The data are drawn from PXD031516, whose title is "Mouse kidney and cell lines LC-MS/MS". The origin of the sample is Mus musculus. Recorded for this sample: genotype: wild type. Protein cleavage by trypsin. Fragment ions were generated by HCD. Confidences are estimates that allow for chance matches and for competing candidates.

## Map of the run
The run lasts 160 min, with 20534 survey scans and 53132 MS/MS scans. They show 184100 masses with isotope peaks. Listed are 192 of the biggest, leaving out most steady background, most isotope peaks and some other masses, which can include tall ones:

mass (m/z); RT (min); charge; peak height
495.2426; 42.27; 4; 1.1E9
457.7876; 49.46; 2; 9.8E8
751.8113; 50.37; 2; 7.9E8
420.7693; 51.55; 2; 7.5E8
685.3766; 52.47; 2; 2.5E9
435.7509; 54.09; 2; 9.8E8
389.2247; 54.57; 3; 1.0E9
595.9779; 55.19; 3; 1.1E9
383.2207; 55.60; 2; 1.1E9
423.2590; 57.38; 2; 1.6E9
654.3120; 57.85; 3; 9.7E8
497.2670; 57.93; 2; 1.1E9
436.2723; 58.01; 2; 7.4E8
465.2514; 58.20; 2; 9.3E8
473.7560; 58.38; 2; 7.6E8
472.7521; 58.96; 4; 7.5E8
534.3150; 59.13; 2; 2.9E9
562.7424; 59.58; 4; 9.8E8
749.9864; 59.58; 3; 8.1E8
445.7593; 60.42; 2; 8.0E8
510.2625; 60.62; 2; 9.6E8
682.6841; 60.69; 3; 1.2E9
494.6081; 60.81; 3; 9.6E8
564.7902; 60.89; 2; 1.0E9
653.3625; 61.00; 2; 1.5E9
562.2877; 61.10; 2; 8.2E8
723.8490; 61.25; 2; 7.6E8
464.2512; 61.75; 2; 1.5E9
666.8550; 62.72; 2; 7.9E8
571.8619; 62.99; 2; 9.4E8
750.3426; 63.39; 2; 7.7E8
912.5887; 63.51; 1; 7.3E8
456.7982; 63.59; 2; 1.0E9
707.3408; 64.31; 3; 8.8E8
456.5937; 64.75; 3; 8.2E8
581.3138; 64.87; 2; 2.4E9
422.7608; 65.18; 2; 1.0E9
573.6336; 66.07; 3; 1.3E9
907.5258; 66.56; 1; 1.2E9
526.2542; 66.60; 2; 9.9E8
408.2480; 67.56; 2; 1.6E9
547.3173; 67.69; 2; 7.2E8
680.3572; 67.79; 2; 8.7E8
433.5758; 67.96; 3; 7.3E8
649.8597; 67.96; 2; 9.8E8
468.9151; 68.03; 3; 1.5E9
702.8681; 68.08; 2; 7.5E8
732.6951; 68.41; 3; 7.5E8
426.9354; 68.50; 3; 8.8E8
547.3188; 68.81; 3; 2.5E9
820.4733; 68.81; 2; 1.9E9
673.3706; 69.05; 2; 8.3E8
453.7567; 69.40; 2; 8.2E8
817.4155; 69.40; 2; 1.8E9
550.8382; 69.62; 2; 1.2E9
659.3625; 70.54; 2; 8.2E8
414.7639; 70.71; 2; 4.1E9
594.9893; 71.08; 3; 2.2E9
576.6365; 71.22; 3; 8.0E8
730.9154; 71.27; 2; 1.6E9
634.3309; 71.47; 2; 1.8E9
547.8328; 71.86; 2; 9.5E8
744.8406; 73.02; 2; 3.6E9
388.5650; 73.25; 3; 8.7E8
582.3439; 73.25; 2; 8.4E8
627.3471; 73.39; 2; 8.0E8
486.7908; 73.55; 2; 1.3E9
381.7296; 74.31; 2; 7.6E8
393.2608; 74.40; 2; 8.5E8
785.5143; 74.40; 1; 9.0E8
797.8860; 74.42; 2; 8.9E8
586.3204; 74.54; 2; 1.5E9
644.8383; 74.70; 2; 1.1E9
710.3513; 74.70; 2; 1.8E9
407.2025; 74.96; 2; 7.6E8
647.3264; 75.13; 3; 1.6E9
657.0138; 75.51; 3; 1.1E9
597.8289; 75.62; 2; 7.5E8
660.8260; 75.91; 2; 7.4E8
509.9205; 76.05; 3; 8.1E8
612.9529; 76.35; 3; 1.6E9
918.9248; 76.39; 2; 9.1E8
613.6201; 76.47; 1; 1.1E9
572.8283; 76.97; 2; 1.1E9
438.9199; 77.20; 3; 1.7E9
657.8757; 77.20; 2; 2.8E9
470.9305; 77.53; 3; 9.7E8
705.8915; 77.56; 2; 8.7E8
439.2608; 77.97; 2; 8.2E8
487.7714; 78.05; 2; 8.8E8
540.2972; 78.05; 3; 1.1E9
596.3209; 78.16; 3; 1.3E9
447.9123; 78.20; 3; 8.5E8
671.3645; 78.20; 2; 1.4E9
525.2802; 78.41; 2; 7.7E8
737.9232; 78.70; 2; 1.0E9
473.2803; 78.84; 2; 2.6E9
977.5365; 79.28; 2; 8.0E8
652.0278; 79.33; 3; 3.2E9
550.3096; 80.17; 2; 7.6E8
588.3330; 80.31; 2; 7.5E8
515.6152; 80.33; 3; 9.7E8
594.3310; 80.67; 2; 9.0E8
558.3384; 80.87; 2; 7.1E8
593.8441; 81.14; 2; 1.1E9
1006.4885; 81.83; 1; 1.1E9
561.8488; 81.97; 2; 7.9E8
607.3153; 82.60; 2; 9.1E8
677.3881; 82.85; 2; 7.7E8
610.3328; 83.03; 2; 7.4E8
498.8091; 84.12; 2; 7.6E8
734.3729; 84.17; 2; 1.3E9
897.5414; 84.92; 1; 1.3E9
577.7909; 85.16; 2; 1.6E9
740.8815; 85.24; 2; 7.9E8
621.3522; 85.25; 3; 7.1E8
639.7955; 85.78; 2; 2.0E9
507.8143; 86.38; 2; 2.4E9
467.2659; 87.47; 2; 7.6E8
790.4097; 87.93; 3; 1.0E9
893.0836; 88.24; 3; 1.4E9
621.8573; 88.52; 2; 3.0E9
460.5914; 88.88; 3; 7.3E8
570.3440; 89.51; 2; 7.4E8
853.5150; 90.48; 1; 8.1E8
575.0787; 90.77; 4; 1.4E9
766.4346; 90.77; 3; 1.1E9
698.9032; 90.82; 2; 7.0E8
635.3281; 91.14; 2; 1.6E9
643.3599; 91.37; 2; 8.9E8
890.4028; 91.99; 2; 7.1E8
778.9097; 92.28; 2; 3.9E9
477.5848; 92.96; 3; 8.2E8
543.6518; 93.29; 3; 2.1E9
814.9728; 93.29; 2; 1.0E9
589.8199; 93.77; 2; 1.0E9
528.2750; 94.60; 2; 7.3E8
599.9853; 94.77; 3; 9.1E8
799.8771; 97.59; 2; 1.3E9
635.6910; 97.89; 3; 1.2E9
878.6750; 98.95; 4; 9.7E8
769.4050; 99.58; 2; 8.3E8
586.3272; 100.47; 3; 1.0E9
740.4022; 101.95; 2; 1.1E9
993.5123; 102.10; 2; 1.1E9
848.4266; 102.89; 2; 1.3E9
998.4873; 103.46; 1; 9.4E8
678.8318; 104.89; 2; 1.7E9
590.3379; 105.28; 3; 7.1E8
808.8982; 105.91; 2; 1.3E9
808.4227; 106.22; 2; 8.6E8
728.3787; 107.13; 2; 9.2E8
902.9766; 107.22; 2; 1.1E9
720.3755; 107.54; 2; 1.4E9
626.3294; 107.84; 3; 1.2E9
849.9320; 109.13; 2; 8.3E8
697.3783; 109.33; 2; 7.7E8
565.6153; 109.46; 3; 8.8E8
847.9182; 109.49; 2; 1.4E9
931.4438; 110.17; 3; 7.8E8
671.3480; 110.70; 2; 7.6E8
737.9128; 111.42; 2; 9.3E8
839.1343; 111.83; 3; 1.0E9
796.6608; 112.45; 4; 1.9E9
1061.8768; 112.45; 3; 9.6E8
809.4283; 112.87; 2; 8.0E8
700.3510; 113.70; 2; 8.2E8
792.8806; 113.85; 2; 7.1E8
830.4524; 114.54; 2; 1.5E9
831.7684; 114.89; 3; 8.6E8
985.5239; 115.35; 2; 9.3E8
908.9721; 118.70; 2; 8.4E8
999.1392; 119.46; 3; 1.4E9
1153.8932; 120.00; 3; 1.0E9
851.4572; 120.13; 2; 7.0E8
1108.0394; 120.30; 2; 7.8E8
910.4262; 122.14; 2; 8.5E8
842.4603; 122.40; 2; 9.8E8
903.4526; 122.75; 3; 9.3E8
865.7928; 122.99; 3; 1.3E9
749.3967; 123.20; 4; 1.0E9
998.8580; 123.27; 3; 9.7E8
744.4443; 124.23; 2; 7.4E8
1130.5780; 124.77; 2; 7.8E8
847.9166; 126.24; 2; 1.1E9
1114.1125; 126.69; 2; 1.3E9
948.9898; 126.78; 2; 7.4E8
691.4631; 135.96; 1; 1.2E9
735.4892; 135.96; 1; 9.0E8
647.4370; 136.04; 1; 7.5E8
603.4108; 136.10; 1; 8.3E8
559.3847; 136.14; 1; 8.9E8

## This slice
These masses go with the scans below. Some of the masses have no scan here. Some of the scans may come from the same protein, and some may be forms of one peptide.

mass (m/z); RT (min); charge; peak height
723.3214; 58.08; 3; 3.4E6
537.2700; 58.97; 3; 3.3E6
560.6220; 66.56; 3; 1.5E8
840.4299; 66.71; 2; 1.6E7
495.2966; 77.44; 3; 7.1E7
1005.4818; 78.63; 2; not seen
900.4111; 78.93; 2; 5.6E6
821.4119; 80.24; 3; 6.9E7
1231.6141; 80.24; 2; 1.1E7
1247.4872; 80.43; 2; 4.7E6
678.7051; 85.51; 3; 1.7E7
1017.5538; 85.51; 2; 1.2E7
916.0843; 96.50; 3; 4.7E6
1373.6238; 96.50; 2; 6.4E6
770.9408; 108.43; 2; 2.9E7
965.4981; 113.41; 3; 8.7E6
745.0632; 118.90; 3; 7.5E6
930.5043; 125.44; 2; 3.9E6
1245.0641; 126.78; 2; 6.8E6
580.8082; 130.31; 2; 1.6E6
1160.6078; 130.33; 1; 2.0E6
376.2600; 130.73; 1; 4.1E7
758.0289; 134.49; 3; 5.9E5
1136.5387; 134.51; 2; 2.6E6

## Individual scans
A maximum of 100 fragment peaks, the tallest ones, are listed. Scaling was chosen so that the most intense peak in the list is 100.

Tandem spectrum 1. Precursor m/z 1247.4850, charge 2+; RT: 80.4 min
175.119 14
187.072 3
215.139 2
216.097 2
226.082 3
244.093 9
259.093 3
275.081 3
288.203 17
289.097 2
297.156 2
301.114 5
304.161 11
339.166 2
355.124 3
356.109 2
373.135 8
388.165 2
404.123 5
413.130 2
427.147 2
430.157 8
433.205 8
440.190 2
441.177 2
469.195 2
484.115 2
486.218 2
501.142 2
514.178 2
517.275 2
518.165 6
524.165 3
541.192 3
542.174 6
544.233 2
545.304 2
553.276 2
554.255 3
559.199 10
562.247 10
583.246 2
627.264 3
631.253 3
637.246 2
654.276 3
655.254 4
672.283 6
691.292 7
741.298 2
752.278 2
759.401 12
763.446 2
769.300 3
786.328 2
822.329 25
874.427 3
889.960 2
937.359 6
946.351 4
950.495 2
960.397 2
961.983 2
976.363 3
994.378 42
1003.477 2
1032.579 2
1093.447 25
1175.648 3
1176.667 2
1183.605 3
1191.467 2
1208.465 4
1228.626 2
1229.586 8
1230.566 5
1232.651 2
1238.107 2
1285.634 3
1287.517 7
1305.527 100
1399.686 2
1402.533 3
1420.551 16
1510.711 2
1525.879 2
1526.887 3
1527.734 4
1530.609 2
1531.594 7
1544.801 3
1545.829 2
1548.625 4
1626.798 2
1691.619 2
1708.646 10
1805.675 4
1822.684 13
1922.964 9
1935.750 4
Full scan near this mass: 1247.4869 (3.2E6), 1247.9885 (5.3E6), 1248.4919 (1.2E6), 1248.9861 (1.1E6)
Fragment assignments:
* 175.119 = y1
* 304.161 = y2
* 433.205 = y3
* 562.247 = y4
* 691.292 = y5
* 822.329 = y6
* 937.359 = y7
* 994.378 = y8
* 1093.447 = y9
* 1208.465 = y10
* 1305.527 = y11
* 1420.551 = y12
* 1548.625 = y13
* 1708.646 = y14
* 1822.684 = y15
* 187.072 = b2
* 301.114 = b3
* 430.157 = b4
* 559.199 = b5
* 672.283 = b6
* 786.328 = b7
* 946.351 = b8
* 544.233 = y4-H2O
* 976.363 = y8-H2O
* 1287.517 = y11-H2O
* 1402.533 = y12-H2O
* 1530.609 = y13-H2O
* 1531.594 = y13-NH3
* 1691.619 = y14-NH3
* 413.130 = b4-NH3
* 541.192 = b5-H2O
* 542.174 = b5-NH3
* 654.276 = b6-H2O
* 655.254 = b6-NH3
* 769.300 = b7-NH3
* 216.097 = int(NE-CO)
* 226.082 = int(NE-H2O)
* 244.093 = int(NE)
* 259.093 = int(EE)
* 275.081 = int(NC[+57.0215])
* 289.097 = int(C[+57.0215]Q)
* 355.124 = int(NEE-H2O)
* 373.135 = int(NEE)
* 388.165 = int(LNC[+57.0215])
* 404.123 = int(C[+57.0215]QD)
* 486.218 = int(NEEL)
* 518.165 = int(NC[+57.0215]QD)
Top candidate: DANEELNC[+57.0215]QDPDVGDMEEEER, near certain, 99%

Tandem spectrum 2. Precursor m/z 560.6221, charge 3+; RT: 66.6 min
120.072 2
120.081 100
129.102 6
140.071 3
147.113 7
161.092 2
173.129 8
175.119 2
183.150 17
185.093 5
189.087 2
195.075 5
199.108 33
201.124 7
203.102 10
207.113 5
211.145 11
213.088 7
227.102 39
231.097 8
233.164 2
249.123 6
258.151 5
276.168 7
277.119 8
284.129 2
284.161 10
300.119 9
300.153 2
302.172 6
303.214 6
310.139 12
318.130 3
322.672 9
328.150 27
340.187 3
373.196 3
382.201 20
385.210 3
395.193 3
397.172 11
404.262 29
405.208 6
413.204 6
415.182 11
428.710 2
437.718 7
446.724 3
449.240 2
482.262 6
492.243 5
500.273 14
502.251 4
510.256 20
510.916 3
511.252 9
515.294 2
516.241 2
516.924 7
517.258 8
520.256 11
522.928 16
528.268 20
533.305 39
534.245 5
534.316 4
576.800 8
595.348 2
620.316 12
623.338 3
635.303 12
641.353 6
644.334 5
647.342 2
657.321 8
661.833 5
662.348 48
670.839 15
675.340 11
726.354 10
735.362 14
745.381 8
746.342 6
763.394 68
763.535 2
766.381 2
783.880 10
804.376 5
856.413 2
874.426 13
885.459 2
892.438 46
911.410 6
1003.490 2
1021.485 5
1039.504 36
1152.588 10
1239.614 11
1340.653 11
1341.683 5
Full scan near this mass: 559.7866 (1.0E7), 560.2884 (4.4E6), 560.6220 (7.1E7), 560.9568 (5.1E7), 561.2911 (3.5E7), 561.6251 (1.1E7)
Fragment assignments:
* 147.113 = y1
* 303.214 = y2
* 404.262 = y3
* 533.305 = y4
* 662.348 = y5
* 763.394 = y6
* 382.201 = y6^2
* 892.438 = y7
* 446.724 = y7^2
* 1039.504 = y8
* 520.256 = y8^2
* 1152.588 = y9
* 576.800 = y9^2
* 1239.614 = y10
* 620.316 = y10^2
* 670.839 = y11^2
* 735.362 = y12^2
* 783.880 = y13^2
* 522.928 = y13^3
* 211.145 = b2
* 340.187 = b3
* 528.268 = b5
* 641.353 = b6
* 129.102 = y1-H2O
* 515.294 = y4-H2O
* 258.151 = y4-H2O^2
* 644.334 = y5-H2O
* 322.672 = y5-H2O^2
* 745.381 = y6-H2O
* 373.196 = y6-H2O^2
* 874.426 = y7-H2O
* 437.718 = y7-H2O^2
* 1021.485 = y8-H2O
* 511.252 = y8-H2O^2
* 661.833 = y11-H2O^2
* 726.354 = y12-H2O^2
* 510.256 = b5-H2O
* 623.338 = b6-H2O
* 183.150 = a2
* 500.273 = a5
* 161.092 = int(TS-CO)
* 173.129 = int(SL-CO)
* 189.087 = int(TS)
* 199.108 = int(PE-CO)
* 201.124 = int(SL)
* 203.102 = int(ET-CO)
* 213.088 = int(ET-H2O)
* 227.102 = int(PE)
* 231.097 = int(ET)
* 249.123 = int(FE-CO)
* 277.119 = int(FE)
* 284.161 = int(TSL-H2O)
* 300.119 = int(ETS-H2O)
* 302.172 = int(TSL)
* 310.139 = int(PET-H2O)
* 318.130 = int(ETS)
* 328.150 = int(PET)
* 415.182 = int(PETS)
* 449.240 = int(TSLF)
* 516.241 = int(EETR)
* 675.340 = int(PETSLF)
* 120.081 = immonium F
Top candidate: LPETSLFETEETRK, near certain, 99%

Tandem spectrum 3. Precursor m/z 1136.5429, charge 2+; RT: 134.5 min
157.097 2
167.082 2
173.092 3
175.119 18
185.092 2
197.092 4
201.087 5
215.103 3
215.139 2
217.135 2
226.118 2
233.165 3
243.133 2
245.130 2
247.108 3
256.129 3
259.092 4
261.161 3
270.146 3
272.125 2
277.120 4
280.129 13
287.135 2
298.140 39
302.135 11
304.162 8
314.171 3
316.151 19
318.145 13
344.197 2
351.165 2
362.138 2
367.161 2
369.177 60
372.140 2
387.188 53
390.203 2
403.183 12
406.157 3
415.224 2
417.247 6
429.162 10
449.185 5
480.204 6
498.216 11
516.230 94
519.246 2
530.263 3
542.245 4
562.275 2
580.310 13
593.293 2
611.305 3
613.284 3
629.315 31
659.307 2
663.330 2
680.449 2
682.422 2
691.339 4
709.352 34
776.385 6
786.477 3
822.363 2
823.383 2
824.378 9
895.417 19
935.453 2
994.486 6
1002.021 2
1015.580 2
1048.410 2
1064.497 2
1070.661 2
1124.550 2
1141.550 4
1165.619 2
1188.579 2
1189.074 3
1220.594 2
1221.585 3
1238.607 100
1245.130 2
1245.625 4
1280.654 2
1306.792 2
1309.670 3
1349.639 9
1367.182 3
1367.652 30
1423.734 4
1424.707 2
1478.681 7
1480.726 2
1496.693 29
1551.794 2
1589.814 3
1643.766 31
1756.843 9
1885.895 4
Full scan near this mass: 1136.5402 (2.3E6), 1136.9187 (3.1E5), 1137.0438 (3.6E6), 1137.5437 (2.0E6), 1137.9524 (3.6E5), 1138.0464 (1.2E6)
Fragment assignments:
* 175.119 = y1
* 304.162 = y2
* 417.247 = y3
* 580.310 = y4
* 709.352 = y5
* 824.378 = y6
* 895.417 = y7
* 994.486 = y8
* 1141.550 = y9
* 1238.607 = y10
* 1367.652 = y11
* 1496.693 = y12
* 1643.766 = y13
* 1756.843 = y14
* 1885.895 = y15
* 215.103 = b2
* 316.151 = b3
* 387.188 = b4
* 516.230 = b5
* 629.315 = b6
* 776.385 = b7
* 287.135 = y2-NH3
* 691.339 = y5-H2O
* 562.275 = y9-H2O^2
* 1220.594 = y10-H2O
* 1221.585 = y10-NH3
* 1349.639 = y11-H2O
* 1478.681 = y12-H2O
* 197.092 = b2-H2O
* 298.140 = b3-H2O
* 369.177 = b4-H2O
* 498.216 = b5-H2O
* 611.305 = b6-H2O
* 173.092 = int(TA)
* 201.087 = int(AE)
* 215.139 = int(EL-CO)
* 217.135 = int(PF-CO)
* 233.165 = int(LF-CO)
* 243.133 = int(EL)
* 245.130 = int(PF)
* 259.092 = int(EE)
* 261.161 = int(LF)
* 277.120 = int(FE)
* 302.135 = int(TAE)
* 314.171 = int(AEL)
* 344.197 = int(PFV)
* 390.203 = int(ELF)
* 403.183 = int(TTAE)
* 519.246 = int(ELFE)
* 530.263 = int(PFVAD)
* 659.307 = int(PFVADE)
Top candidate: [+42.0106]-ATTAELFEEPFVADEYIER, near certain, 99%

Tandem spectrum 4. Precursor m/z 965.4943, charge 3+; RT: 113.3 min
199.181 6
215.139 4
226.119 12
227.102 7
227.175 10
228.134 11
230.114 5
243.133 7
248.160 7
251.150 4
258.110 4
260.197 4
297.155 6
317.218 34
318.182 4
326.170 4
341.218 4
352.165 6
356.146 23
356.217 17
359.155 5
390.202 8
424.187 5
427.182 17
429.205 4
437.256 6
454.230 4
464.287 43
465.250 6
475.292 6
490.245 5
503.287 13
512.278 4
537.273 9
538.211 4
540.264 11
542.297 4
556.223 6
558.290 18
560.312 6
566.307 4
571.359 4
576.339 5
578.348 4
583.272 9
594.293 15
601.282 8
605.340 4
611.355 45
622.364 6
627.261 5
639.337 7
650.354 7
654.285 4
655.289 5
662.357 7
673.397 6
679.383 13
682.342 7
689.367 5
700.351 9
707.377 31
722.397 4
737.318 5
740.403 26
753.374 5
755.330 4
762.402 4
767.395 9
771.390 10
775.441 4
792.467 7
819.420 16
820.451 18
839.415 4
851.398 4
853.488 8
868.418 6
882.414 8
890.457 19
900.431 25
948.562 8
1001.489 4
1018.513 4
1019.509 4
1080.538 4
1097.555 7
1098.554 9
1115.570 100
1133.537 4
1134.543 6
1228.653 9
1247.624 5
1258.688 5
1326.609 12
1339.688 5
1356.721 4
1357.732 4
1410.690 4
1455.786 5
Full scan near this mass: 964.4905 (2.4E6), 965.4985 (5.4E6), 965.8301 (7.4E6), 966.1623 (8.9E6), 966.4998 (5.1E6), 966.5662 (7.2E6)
Fragment assignments:
* 248.160 = y2
* 576.339 = y5
* 762.402 = y7
* 819.420 = y8
* 890.457 = y9
* 1018.513 = y10
* 1115.570 = y11
* 558.290 = y11^2
* 1228.653 = y12
* 1356.721 = y13
* 1455.786 = y14
* 820.451 = y16^2
* 243.133 = b2
* 601.282 = b5
* 700.351 = b6
* 771.390 = b7
* 900.431 = b8
* 1326.609 = b12
* 1001.489 = y10-NH3
* 1097.555 = y11-H2O
* 1098.554 = y11-NH3
* 1339.688 = y13-NH3
* 326.170 = b3-H2O
* 454.230 = b4-H2O
* 583.272 = b5-H2O
* 682.342 = b6-H2O
* 753.374 = b7-H2O
* 882.414 = b8-H2O
* 215.139 = a2
* 297.155 = int(PQA)
* 341.218 = int(IVQ)
* 356.146 = int(EPE)
* 359.155 = int(TQE)
* 427.182 = int(AEPE)
* 540.264 = int(PEEAI)
* 639.337 = int(PEEAIV)
* 1019.509 = y10 iso1
* 1357.732 = y13 iso1
Top candidate: ELTQEVAEPEEAIVQIPQAGGENTITK, near certain, 99%

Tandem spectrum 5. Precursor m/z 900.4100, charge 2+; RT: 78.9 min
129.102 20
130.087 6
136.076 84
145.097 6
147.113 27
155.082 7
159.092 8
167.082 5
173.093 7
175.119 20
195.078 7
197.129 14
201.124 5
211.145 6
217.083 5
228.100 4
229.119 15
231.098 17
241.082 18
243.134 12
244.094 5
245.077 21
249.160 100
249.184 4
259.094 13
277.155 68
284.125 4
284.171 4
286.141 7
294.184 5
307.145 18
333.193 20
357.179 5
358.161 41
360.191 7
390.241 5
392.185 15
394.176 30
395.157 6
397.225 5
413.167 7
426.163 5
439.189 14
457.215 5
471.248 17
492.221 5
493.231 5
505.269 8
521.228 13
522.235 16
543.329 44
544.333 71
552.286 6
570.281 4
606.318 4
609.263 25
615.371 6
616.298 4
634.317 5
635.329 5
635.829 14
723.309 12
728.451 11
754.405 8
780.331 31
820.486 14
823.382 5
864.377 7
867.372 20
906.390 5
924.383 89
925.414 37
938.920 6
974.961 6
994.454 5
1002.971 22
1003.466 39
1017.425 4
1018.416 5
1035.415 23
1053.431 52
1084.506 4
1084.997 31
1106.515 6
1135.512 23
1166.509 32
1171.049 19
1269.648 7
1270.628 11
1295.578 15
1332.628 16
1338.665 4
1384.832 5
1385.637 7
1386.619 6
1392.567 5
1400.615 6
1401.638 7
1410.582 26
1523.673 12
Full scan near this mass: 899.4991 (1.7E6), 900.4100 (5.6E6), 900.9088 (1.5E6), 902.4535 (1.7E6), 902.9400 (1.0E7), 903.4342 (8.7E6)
Fragment assignments:
* 147.113 = y1
* 307.145 = y2
* 394.176 = y3
* 522.235 = y5
* 609.263 = y6
* 723.309 = y7
* 780.331 = y8
* 867.372 = y9
* 924.383 = y10
* 1053.431 = y11
* 1166.509 = y12
* 1295.578 = y13
* 1410.582 = y14
* 1523.673 = y15
* 277.155 = b2
* 390.241 = b3
* 505.269 = b4
* 634.317 = b5
* 129.102 = y1-H2O
* 130.087 = y1-NH3
* 906.390 = y10-H2O
* 1035.415 = y11-H2O
* 1392.567 = y14-H2O
* 616.298 = b5-H2O
* 249.160 = a2
* 606.318 = a5
* 201.124 = int(LD-CO)
* 217.083 = int(DE-CO)
* 229.119 = int(LD)
* 243.134 = int(EL)
* 245.077 = int(DE)
* 358.161 = int(LDE)
* 392.185 = int(YLD)
* 471.248 = int(LDEL)
* 521.228 = int(YLDE)
* 136.076 = immonium Y
Top candidate: LYLDELEGSGNSGASC[+57.0215]K, near certain, 99%

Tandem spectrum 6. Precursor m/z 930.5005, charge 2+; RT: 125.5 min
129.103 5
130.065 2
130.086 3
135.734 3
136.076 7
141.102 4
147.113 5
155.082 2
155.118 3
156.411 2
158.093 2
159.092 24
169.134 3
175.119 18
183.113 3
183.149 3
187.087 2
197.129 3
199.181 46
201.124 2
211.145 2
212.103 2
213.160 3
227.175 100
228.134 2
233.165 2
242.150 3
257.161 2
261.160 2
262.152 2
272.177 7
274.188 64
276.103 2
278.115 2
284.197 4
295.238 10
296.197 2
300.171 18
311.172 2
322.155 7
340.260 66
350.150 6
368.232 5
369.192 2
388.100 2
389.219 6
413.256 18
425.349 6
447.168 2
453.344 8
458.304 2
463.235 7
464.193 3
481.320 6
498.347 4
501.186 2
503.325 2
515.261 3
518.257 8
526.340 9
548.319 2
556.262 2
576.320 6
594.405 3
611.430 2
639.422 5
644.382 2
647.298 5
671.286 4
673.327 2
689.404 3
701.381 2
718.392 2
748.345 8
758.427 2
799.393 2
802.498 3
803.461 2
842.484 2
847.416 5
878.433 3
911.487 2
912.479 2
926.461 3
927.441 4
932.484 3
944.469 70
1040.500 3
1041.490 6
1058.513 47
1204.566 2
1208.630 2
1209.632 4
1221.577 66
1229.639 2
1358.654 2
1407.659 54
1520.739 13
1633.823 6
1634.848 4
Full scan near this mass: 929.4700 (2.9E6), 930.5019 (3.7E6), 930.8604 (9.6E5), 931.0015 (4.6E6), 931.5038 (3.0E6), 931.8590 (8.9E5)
Fragment assignments:
* 175.119 = y1
* 274.188 = y2
* 389.219 = y3
* 518.257 = y4
* 647.298 = y5
* 748.345 = y6
* 847.416 = y7
* 944.469 = y8
* 1058.513 = y9
* 1221.577 = y10
* 1407.659 = y11
* 1520.739 = y12
* 1633.823 = y13
* 227.175 = b2
* 340.260 = b3
* 453.344 = b4
* 639.422 = b5
* 158.093 = y1-NH3
* 257.161 = y2-NH3
* 926.461 = y8-H2O
* 927.441 = y8-NH3
* 1040.500 = y9-H2O
* 1041.490 = y9-NH3
* 199.181 = a2
* 425.349 = a4
* 611.430 = a5
* 169.134 = int(PV-CO)
* 183.113 = int(VT-H2O)
* 197.129 = int(PV)
* 201.124 = int(VT)
* 212.103 = int(NP)
* 272.177 = int(LW-CO)
* 278.115 = int(YN)
* 300.171 = int(LW)
* 311.172 = int(NPV)
* 322.155 = int(WY-CO)
* 350.150 = int(WY)
* 413.256 = int(LLW)
* 463.235 = int(LWY)
* 464.193 = int(WYN)
* 526.340 = int(ILLW)
* 556.262 = int(PVTEE)
* 576.320 = int(LLWY)
* 671.286 = int(PVTEED)
* 136.076 = immonium Y
* 159.092 = immonium W
Top candidate: LILLWYNPVTEEDVR, near certain, 99%

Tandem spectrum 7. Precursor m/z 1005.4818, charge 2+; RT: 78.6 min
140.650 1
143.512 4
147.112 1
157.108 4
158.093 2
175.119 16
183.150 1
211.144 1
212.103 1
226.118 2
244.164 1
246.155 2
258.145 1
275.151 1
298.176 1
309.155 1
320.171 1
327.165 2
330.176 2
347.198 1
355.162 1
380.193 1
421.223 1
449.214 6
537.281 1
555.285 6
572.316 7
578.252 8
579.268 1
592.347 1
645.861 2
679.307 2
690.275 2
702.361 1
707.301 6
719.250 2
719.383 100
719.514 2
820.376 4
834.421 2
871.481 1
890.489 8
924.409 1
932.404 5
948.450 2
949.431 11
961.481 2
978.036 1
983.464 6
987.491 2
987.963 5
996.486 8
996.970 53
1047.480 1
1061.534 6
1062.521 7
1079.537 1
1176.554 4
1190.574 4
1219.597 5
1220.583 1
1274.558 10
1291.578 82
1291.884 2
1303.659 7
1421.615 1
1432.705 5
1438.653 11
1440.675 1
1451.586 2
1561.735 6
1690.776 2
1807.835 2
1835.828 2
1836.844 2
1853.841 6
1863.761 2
Fragment assignments:
* 175.119 = y1
* 246.155 = y2
* 347.198 = y3
* 572.316 = y5
* 719.383 = y6
* 834.421 = y7
* 948.450 = y8
* 1061.534 = y9
* 1190.574 = y10
* 1303.659 = y11
* 1432.705 = y12
* 1561.735 = y13
* 1690.776 = y14
* 1853.841 = y15
* 320.171 = b2
* 449.214 = b3
* 578.252 = b4
* 707.301 = b5
* 820.376 = b6
* 949.431 = b7
* 1062.521 = b8
* 1176.554 = b9
* 1291.578 = b10
* 1438.653 = b11
* 1835.828 = b15
* 157.108 = y1-H2O
* 158.093 = y1-NH3
* 330.176 = y3-NH3
* 555.285 = y5-NH3
* 702.361 = y6-NH3
* 1836.844 = y15-NH3
* 690.275 = b5-NH3
* 932.404 = b7-NH3
* 1274.558 = b10-NH3
* 1421.615 = b11-NH3
* 421.223 = a3
* 679.307 = a5
* 1807.835 = a15
* 996.486 = prec-H2O^2
* 996.970 = prec-NH3^2
* 226.118 = int(PQ)
* 309.155 = int(PQT-H2O)
* 327.165 = int(PQT)
Top candidate: RYEEELEINDFPQTAR, near certain, 99%

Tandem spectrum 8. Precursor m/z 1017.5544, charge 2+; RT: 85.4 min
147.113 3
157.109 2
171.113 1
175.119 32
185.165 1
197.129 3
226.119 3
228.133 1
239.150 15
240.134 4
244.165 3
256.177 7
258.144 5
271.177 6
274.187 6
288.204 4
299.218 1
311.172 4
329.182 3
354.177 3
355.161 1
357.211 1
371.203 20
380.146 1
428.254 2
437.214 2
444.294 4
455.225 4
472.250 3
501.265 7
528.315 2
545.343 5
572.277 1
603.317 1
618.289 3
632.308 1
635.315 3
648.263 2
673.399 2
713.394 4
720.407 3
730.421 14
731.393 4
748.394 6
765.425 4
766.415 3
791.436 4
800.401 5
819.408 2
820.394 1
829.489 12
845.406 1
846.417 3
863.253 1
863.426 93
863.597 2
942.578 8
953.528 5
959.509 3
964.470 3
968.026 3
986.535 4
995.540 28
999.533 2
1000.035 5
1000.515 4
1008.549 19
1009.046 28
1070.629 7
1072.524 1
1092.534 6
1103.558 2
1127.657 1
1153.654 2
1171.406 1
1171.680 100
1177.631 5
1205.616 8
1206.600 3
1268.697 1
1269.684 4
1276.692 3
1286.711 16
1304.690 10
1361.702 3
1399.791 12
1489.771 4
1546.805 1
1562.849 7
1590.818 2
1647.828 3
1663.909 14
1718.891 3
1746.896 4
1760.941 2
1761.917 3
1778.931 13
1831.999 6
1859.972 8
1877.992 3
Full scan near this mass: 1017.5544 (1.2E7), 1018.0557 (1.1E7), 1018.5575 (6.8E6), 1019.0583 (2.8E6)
Fragment assignments:
* 175.119 = y1
* 288.204 = y2
* 444.294 = y4
* 545.343 = y5
* 673.399 = y6
* 730.421 = y7
* 829.489 = y8
* 942.578 = y9
* 1070.629 = y10
* 1171.680 = y11
* 1286.711 = y12
* 1399.791 = y13
* 1562.849 = y14
* 1663.909 = y15
* 1778.931 = y16
* 968.026 = y17^2
* 256.177 = b2
* 371.203 = b3
* 472.250 = b4
* 635.315 = b5
* 748.394 = b6
* 863.426 = b7
* 964.470 = b8
* 1092.534 = b9
* 1205.616 = b10
* 603.317 = b10^2
* 1304.690 = b11
* 1361.702 = b12
* 1489.771 = b13
* 1590.818 = b14
* 1647.828 = b15
* 1746.896 = b16
* 1859.972 = b17
* 157.109 = y1-H2O
* 271.177 = y2-NH3
* 528.315 = y5-NH3
* 713.394 = y7-NH3
* 1153.654 = y11-H2O
* 1268.697 = y12-H2O
* 1269.684 = y12-NH3
* 1760.941 = y16-H2O
* 1761.917 = y16-NH3
* 959.509 = y17-NH3^2
* 239.150 = b2-NH3
* 354.177 = b3-NH3
* 455.225 = b4-NH3
* 618.289 = b5-NH3
* 845.406 = b7-H2O
* 720.407 = a6
* 1276.692 = a11
* 1831.999 = a17
* 1008.549 = prec-H2O^2
* 1009.046 = prec-NH3^2
* 240.134 = int(TGV-H2O)
* 258.144 = int(TGV)
* 380.146 = int(DTY)
Top candidate: VRDTYLDTQIVGQTGVIR, near certain, 99%

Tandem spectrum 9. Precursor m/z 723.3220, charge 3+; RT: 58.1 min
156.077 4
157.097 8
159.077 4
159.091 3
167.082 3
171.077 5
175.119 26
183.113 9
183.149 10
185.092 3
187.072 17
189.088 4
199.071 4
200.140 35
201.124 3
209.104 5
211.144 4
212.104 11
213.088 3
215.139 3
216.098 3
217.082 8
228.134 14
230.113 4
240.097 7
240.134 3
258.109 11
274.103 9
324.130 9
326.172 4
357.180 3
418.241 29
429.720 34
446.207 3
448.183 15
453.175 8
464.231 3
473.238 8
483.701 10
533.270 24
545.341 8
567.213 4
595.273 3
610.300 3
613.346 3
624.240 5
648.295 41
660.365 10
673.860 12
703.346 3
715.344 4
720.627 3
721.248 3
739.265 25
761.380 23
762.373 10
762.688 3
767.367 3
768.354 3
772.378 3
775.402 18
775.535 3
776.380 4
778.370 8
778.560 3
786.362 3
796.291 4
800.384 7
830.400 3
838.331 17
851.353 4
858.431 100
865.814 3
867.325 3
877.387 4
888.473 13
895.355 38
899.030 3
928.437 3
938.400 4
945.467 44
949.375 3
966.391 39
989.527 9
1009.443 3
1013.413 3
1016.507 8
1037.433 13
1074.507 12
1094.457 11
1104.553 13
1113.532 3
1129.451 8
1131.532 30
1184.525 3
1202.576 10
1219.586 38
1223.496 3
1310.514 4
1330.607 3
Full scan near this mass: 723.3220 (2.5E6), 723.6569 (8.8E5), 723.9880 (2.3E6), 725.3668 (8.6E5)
Fragment assignments:
* 175.119 = y1
* 418.241 = y4
* 533.270 = y5
* 648.295 = y6
* 761.380 = y7
* 858.431 = y8
* 429.720 = y8^2
* 945.467 = y9
* 473.238 = y9^2
* 1074.507 = y10
* 1131.532 = y11
* 1202.576 = y12
* 1330.607 = y14
* 715.344 = y15^2
* 187.072 = b2
* 324.130 = b3
* 453.175 = b4
* 567.213 = b5
* 624.240 = b6
* 739.265 = b7
* 838.331 = b8
* 895.355 = b9
* 448.183 = b9^2
* 966.391 = b10
* 483.701 = b10^2
* 1037.433 = b11
* 1094.457 = b12
* 1223.496 = b13
* 1310.514 = b14
* 928.437 = y9-NH3
* 464.231 = y9-H2O^2
* 1113.532 = y11-H2O
* 721.248 = b7-H2O
* 949.375 = b10-NH3
* 159.077 = a2
* 938.400 = a10
* 157.097 = int(VG)
* 167.082 = int(SP-H2O)
* 183.149 = int(PL-CO)
* 185.092 = int(SP)
* 189.088 = int(ES-CO)
* 199.071 = int(ES-H2O)
* 209.104 = int(AH)
* 211.144 = int(PL)
* 217.082 = int(ES)
* 228.134 = int(VGA)
* 240.097 = int(AGE-H2O)
* 258.109 = int(AGE)
* 274.103 = int(GES)
* 326.172 = int(PLD)
Top candidate: DAHENGDVGAAGESPLDDTAAR, near certain, 99%

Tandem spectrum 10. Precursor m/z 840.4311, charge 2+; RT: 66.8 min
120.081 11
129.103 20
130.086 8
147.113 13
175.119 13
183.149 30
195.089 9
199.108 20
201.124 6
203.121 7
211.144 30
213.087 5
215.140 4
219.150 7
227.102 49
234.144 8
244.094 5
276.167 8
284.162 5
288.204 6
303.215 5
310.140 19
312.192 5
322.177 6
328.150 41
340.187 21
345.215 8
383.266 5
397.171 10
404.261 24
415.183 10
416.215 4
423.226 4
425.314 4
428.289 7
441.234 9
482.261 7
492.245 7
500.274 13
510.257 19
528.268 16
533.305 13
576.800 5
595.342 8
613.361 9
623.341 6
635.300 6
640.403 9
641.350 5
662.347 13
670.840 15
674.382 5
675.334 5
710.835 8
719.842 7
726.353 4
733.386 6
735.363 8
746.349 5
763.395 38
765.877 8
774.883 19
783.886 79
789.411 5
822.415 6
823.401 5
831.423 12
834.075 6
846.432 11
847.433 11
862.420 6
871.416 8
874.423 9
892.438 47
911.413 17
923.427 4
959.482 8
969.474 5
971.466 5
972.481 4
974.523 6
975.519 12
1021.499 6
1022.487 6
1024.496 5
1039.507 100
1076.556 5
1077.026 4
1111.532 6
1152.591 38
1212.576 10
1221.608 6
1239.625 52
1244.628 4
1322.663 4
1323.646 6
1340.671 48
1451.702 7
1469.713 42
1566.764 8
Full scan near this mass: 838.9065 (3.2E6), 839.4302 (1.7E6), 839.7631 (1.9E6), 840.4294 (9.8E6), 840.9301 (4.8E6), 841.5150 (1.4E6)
Same neutral mass as scan 2, in a different charge state and at about the same time. Shared peaks include scan 2's y7, y8, y9, y9^2, y10, y11^2, y12^2 and y13^2.
Fragment assignments:
* 147.113 = y1
* 303.215 = y2
* 404.261 = y3
* 533.305 = y4
* 662.347 = y5
* 763.395 = y6
* 892.438 = y7
* 1039.507 = y8
* 1152.591 = y9
* 576.800 = y9^2
* 1239.625 = y10
* 1340.671 = y11
* 670.840 = y11^2
* 1469.713 = y12
* 735.363 = y12^2
* 1566.764 = y13
* 783.886 = y13^2
* 211.144 = b2
* 340.187 = b3
* 441.234 = b4
* 528.268 = b5
* 641.350 = b6
* 129.103 = y1-H2O
* 130.086 = y1-NH3
* 874.423 = y7-H2O
* 1021.499 = y8-H2O
* 1022.487 = y8-NH3
* 1221.608 = y10-H2O
* 1322.663 = y11-H2O
* 1323.646 = y11-NH3
* 1451.702 = y12-H2O
* 726.353 = y12-H2O^2
* 774.883 = y13-H2O^2
* 322.177 = b3-H2O
* 423.226 = b4-H2O
* 510.257 = b5-H2O
* 623.341 = b6-H2O
* 183.149 = a2
* 312.192 = a3
* 500.274 = a5
* 831.423 = prec-H2O^2
* 199.108 = int(PE-CO)
* 201.124 = int(SL)
* 227.102 = int(PE)
* 310.140 = int(PET-H2O)
* 328.150 = int(PET)
* 415.183 = int(PETS)
* 675.334 = int(PETSLF)
* 120.081 = immonium F
Top candidate: LPETSLFETEETRK, near certain, 99%

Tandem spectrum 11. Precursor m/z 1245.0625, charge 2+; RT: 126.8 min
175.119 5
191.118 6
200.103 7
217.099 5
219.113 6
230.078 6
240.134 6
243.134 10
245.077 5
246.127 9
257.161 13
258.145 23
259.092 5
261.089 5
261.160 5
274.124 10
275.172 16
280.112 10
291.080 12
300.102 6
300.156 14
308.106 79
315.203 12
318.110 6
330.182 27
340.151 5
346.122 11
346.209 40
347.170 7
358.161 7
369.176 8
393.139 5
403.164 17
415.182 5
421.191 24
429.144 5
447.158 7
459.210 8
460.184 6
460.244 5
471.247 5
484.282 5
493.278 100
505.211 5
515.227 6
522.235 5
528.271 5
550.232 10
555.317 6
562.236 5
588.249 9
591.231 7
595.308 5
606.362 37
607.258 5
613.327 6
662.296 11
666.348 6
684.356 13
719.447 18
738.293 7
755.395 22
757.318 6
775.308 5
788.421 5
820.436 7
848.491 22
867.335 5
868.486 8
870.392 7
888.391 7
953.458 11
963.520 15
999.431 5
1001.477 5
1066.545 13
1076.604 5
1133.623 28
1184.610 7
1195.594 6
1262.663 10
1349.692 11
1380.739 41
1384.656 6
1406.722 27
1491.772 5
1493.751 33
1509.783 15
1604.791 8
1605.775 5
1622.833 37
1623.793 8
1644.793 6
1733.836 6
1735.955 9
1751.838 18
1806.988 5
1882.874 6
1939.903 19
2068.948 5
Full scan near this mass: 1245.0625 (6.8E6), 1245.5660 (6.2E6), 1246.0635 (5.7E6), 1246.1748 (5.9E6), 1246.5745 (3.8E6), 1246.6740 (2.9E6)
Fragment assignments:
* 275.172 = y2
* 346.209 = y3
* 493.278 = y4
* 606.362 = y5
* 719.447 = y6
* 848.491 = y7
* 963.520 = y8
* 1076.604 = y9
* 1133.623 = y10
* 1262.663 = y11
* 1349.692 = y12
* 1406.722 = y13
* 1493.751 = y14
* 1751.838 = y16
* 1882.874 = y17
* 1939.903 = y18
* 2068.948 = y19
* 308.106 = b2
* 421.191 = b3
* 550.232 = b4
* 607.258 = b5
* 738.293 = b6
* 867.335 = b7
* 257.161 = y2-H2O
* 258.145 = y2-NH3
* 666.348 = y12-H2O^2
* 1604.791 = y15-H2O
* 1605.775 = y15-NH3
* 1733.836 = y16-H2O
* 280.112 = a2
* 522.235 = a4
* 191.118 = int(FA-CO)
* 200.103 = int(AQ)
* 219.113 = int(FA)
* 243.134 = int(LE)
* 245.077 = int(DE)
* 246.127 = int(C[+57.0215]L-CO)
* 259.092 = int(EE)
* 261.089 = int(ME)
* 261.160 = int(IF)
* 274.124 = int(C[+57.0215]L)
* 300.102 = int(EGM-H2O)
* 300.156 = int(LEG)
* 318.110 = int(EGM)
* 340.151 = int(LDE-H2O)
* 346.122 = int(EES)
* 347.170 = int(FAQ)
* 358.161 = int(LDE)
* 403.164 = int(C[+57.0215]LE)
* 415.182 = int(EGLD)
* 447.158 = int(EGME)
* 460.184 = int(C[+57.0215]LEG)
* 471.247 = int(LDEL)
Top candidate: FC[+57.0215]LEGMEESGSEGLDELIFAQK, near certain, 99%

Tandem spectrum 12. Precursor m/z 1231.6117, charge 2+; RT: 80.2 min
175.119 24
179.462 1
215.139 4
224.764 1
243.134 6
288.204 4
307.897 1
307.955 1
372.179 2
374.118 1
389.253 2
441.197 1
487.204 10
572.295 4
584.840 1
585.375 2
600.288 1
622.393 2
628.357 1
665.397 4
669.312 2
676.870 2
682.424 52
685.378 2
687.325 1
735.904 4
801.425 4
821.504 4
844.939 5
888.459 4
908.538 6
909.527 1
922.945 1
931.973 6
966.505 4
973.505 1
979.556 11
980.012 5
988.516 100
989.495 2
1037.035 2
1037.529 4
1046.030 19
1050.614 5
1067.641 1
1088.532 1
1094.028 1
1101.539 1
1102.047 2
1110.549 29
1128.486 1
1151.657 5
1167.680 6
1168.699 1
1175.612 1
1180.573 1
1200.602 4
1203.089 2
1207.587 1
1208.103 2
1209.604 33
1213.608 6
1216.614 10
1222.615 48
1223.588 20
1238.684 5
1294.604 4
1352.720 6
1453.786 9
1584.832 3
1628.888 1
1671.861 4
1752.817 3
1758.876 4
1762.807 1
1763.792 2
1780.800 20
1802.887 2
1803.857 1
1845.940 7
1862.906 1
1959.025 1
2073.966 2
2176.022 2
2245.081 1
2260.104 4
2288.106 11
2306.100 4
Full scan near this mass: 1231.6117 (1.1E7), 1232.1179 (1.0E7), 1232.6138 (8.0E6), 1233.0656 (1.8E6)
Fragment assignments:
* 175.119 = y1
* 288.204 = y2
* 389.253 = y3
* 585.375 = y5
* 682.424 = y6
* 1067.641 = y10
* 584.840 = y11^2
* 628.357 = y12^2
* 685.378 = y13^2
* 735.904 = y14^2
* 801.425 = y15^2
* 844.939 = y16^2
* 888.459 = y17^2
* 931.973 = y18^2
* 988.516 = y19^2
* 1046.030 = y20^2
* 1110.549 = y21^2
* 243.134 = b2
* 372.179 = b3
* 487.204 = b4
* 600.288 = b5
* 687.325 = b6
* 1780.800 = b17
* 2073.966 = b20
* 2288.106 = b22
* 665.397 = y6-NH3
* 821.504 = y7-NH3
* 908.538 = y8-NH3
* 1050.614 = y10-NH3
* 1151.657 = y11-NH3
* 1238.684 = y12-NH3
* 1352.720 = y13-NH3
* 676.870 = y13-NH3^2
* 1453.786 = y14-NH3
* 1584.832 = y15-NH3
* 1671.861 = y16-NH3
* 1758.876 = y17-NH3
* 980.012 = y19-NH3^2
* 1101.539 = y21-H2O^2
* 1102.047 = y21-NH3^2
* 669.312 = b6-H2O
* 1762.807 = b17-H2O
* 1763.792 = b17-NH3
* 215.139 = a2
* 572.295 = a5
* 1752.817 = a17
* 2260.104 = a22
* 1222.615 = prec-H2O^2
* 374.118 = int(EED)
Top candidate: LEEDISSSMTNSTAASRPPVTLR, near certain, 99%

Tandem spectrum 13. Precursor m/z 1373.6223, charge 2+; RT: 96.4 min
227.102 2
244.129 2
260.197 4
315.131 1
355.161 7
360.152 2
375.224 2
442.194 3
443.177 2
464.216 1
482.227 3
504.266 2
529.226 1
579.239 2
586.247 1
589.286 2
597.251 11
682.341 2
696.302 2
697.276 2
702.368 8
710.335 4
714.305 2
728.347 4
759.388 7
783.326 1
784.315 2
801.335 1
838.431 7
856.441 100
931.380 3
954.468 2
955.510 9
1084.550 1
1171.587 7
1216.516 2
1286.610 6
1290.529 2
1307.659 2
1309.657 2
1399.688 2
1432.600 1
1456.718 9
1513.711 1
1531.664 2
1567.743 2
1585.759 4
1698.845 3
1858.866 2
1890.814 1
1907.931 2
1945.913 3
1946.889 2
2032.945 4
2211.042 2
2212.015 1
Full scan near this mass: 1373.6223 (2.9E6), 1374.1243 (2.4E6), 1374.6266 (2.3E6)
Fragment assignments:
* 260.197 = y2
* 375.224 = y3
* 504.266 = y4
* 702.368 = y6
* 759.388 = y7
* 856.441 = y8
* 955.510 = y9
* 1084.550 = y10
* 1171.587 = y11
* 1286.610 = y12
* 1399.688 = y13
* 1456.718 = y14
* 1585.759 = y15
* 1698.845 = y16
* 1858.866 = y17
* 1945.913 = y18
* 2032.945 = y19
* 360.152 = b4
* 586.247 = b6
* 714.305 = b7
* 801.335 = b8
* 1290.529 = b12
* 1890.814 = b18
* 838.431 = y8-H2O
* 1567.743 = y15-H2O
* 696.302 = b7-H2O
* 697.276 = b7-NH3
* 783.326 = b8-H2O
* 784.315 = b8-NH3
* 227.102 = int(PE)
* 355.161 = int(PEQ)
* 442.194 = int(SPEQ)
* 443.177 = int(PTED)
* 482.227 = int(PGPTE)
* 529.226 = int(PEQSS)
* 597.251 = int(PGPTED)
Top candidate: ASNSPEQSSC[+57.0215]LEGLDSEVPGPTEDLK, near certain, 99%

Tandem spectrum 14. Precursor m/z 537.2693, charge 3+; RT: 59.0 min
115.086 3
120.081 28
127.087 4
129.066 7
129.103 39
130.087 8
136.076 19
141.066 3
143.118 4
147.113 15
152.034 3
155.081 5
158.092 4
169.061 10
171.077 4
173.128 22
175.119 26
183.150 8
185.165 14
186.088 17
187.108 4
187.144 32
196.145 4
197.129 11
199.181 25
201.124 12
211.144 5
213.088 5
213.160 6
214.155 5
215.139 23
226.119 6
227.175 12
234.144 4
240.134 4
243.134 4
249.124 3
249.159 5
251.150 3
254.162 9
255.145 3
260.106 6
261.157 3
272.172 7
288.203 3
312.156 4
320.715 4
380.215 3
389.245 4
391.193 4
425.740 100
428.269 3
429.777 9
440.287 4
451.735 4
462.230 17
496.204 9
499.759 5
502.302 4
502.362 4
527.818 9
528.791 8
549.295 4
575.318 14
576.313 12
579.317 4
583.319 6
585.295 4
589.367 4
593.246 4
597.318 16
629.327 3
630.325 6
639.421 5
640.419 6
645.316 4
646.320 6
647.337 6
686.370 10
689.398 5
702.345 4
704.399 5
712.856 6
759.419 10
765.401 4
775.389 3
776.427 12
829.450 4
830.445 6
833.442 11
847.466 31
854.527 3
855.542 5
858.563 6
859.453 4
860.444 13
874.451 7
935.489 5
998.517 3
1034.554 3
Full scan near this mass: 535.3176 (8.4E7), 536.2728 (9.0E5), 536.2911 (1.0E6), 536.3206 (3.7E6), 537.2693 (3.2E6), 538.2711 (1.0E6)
Fragment assignments:
* 175.119 = y1
* 272.172 = y2
* 597.318 = y5
* 425.740 = y7^2
* 647.337 = y11^2
* 712.856 = y12^2
* 186.088 = b2
* 254.162 = y2-H2O
* 255.145 = y2-NH3
* 833.442 = y7-NH3
* 169.061 = b2-NH3
* 158.092 = a2
Top candidate: GQMQISDPRPPMPR, near certain, 99%
Further peaks fit a co-eluting peptide: LLASINSTVR (2+, m/z 537.32): b2 227.175, y5 576.313, y6 689.398, y7 776.427, y8 847.466

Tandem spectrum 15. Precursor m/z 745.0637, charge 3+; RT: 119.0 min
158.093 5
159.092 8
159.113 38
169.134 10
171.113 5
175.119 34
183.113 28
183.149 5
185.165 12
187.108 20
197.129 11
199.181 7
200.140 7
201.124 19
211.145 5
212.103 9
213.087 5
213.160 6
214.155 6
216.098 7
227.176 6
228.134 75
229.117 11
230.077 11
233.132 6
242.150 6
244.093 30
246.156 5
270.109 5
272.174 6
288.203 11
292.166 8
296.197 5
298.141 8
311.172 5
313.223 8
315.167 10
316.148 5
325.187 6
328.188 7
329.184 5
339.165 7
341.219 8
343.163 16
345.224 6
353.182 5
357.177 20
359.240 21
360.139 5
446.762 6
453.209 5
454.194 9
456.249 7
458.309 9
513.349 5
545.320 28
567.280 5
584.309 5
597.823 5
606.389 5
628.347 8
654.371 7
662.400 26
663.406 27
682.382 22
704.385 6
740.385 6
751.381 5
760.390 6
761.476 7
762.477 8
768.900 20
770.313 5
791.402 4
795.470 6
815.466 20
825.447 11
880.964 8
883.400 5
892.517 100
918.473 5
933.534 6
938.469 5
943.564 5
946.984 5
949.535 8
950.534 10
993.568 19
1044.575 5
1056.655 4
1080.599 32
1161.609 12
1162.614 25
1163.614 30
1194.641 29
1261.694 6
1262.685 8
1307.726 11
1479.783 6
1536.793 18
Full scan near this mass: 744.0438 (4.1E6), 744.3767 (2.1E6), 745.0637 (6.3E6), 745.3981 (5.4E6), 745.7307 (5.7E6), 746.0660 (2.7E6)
Fragment assignments:
* 175.119 = y1
* 288.203 = y2
* 359.240 = y3
* 545.320 = y4
* 682.382 = y5
* 795.470 = y6
* 892.517 = y7
* 446.762 = y7^2
* 993.568 = y8
* 1080.599 = y9
* 1194.641 = y10
* 597.823 = y10^2
* 1307.726 = y11
* 654.371 = y11^2
* 1479.783 = y13
* 740.385 = y13^2
* 1536.793 = y14
* 768.900 = y14^2
* 825.447 = y15^2
* 946.984 = y17^2
* 228.134 = b3
* 341.219 = b4
* 456.249 = b5
* 584.309 = b6
* 158.093 = y1-NH3
* 760.390 = y14-NH3^2
* 880.964 = y16-NH3^2
* 938.469 = y17-NH3^2
* 567.280 = b6-NH3
* 200.140 = a3
* 313.223 = a4
* 171.113 = int(AV)
* 183.149 = int(PL-CO)
* 185.165 = int(VI-CO)
* 201.124 = int(ID-CO)
* 211.145 = int(PL)
* 213.160 = int(VI)
* 214.155 = int(QL-CO)
* 216.098 = int(DQ-CO)
* 229.117 = int(ID)
* 230.077 = int(GGD)
* 242.150 = int(QL)
* 244.093 = int(DQ)
* 315.167 = int(LNS)
* 328.188 = int(VID)
* 343.163 = int(DLN)
* 357.177 = int(IDQ)
* 159.092 = immonium W
Top candidate: GAVIDQLGGDLNSTPLHWAIR, near certain, 99%

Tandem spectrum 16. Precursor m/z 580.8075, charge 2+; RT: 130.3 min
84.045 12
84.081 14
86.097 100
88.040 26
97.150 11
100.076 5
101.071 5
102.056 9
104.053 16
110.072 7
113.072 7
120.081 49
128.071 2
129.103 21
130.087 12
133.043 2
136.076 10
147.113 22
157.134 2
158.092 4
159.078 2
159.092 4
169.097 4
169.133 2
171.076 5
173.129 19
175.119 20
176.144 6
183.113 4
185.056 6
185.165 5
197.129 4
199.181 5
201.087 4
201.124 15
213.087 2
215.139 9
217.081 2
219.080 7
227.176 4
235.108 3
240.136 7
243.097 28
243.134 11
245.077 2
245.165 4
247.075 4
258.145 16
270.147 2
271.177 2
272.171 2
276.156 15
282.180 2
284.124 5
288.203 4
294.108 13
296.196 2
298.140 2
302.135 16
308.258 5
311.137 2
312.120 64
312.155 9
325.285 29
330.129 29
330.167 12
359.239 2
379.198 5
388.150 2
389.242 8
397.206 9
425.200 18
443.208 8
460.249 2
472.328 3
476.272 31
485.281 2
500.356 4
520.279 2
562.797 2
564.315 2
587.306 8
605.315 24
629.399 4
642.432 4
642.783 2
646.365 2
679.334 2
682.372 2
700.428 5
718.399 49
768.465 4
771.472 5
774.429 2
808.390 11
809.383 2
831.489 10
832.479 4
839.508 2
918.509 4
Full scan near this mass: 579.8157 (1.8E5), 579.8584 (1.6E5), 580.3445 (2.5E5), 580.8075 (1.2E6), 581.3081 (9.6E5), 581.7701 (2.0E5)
Fragment assignments:
* 147.113 = y1
* 276.156 = y2
* 389.242 = y3
* 476.272 = y4
* 605.315 = y5
* 718.399 = y6
* 831.489 = y7
* 918.509 = y8
* 128.071 = b1
* 243.097 = b2
* 330.129 = b3
* 129.103 = y1-H2O
* 130.087 = y1-NH3
* 258.145 = y2-H2O
* 587.306 = y5-H2O
* 312.120 = b3-H2O
* 425.200 = b4-H2O
* 100.076 = a1
* 302.135 = a3
* 173.129 = int(SL-CO)
* 183.113 = int(SL-H2O)
* 199.181 = int(LL-CO)
* 201.124 = int(SL)
* 215.139 = int(LE-CO)
* 217.081 = int(ES)
* 227.176 = int(LL)
* 243.134 = int(LE)
* 312.155 = int(LES-H2O)
* 330.167 = int(LES)
* 84.045 = immonium E-H2O
* 84.081 = immonium K-NH3
* 86.097 = immonium L/I
* 88.040 = immonium D
* 102.056 = immonium E
Top candidate: [+27.9949]-VDSLLESLEK, very likely, 90%

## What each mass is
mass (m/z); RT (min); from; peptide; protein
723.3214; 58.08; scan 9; DAHENGDVGAAGESPLDDTAAR; Gopc
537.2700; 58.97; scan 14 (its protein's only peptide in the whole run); GQMQISDPRPPMPR; Cstf2t (rests on one peptide)
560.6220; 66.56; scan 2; LPETSLFETEETRK; Kars1
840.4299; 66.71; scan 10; LPETSLFETEETRK; Kars1
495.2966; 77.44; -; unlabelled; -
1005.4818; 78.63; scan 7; RYEEELEINDFPQTAR; Ddx46
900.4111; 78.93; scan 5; LYLDELEGSGNSGASC[+57.0215]K; Gopc
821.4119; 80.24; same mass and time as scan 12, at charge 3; LEEDISSSMTNSTAASRPPVTLR; Pcbp2
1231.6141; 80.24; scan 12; LEEDISSSMTNSTAASRPPVTLR; Pcbp2
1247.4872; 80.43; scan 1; DANEELNC[+57.0215]QDPDVGDMEEEER; Lrrfip1
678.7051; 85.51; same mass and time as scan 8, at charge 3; VRDTYLDTQIVGQTGVIR; Supt5h
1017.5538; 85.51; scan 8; VRDTYLDTQIVGQTGVIR; Supt5h
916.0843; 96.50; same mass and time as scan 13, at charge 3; ASNSPEQSSC[+57.0215]LEGLDSEVPGPTEDLK; Lrrfip1
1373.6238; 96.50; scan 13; ASNSPEQSSC[+57.0215]LEGLDSEVPGPTEDLK; Lrrfip1
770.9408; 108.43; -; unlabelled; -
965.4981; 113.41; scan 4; ELTQEVAEPEEAIVQIPQAGGENTITK; Lrrfip1
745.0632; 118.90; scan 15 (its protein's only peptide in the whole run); GAVIDQLGGDLNSTPLHWAIR; Zdhhc13 (rests on one peptide)
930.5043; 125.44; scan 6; LILLWYNPVTEEDVR; Ncapg
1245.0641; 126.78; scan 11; FC[+57.0215]LEGMEESGSEGLDELIFAQK; Cndp2
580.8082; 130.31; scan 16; [+27.9949]-VDSLLESLEK; Hnrnpc
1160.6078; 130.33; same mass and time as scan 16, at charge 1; [+27.9949]-VDSLLESLEK; Hnrnpc
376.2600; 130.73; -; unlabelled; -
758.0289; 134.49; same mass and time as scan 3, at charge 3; [+42.0106]-ATTAELFEEPFVADEYIER; Exoc5
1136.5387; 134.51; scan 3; [+42.0106]-ATTAELFEEPFVADEYIER; Exoc5

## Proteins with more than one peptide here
- Scans 1, 4 and 13: 3 peptides of Leucine-rich repeat flightless-interacting protein 1 (Lrrfip1, Q3UZ39). These scans cover residues 345-370, 456-482 and 573-593 of its 729 residues.
- Scans 5 and 9: 2 peptides of Golgi-associated PDZ and coiled-coil motif-containing protein (Gopc, Q8BH60). These scans cover residues 394-410 and 429-450 of its 463 residues.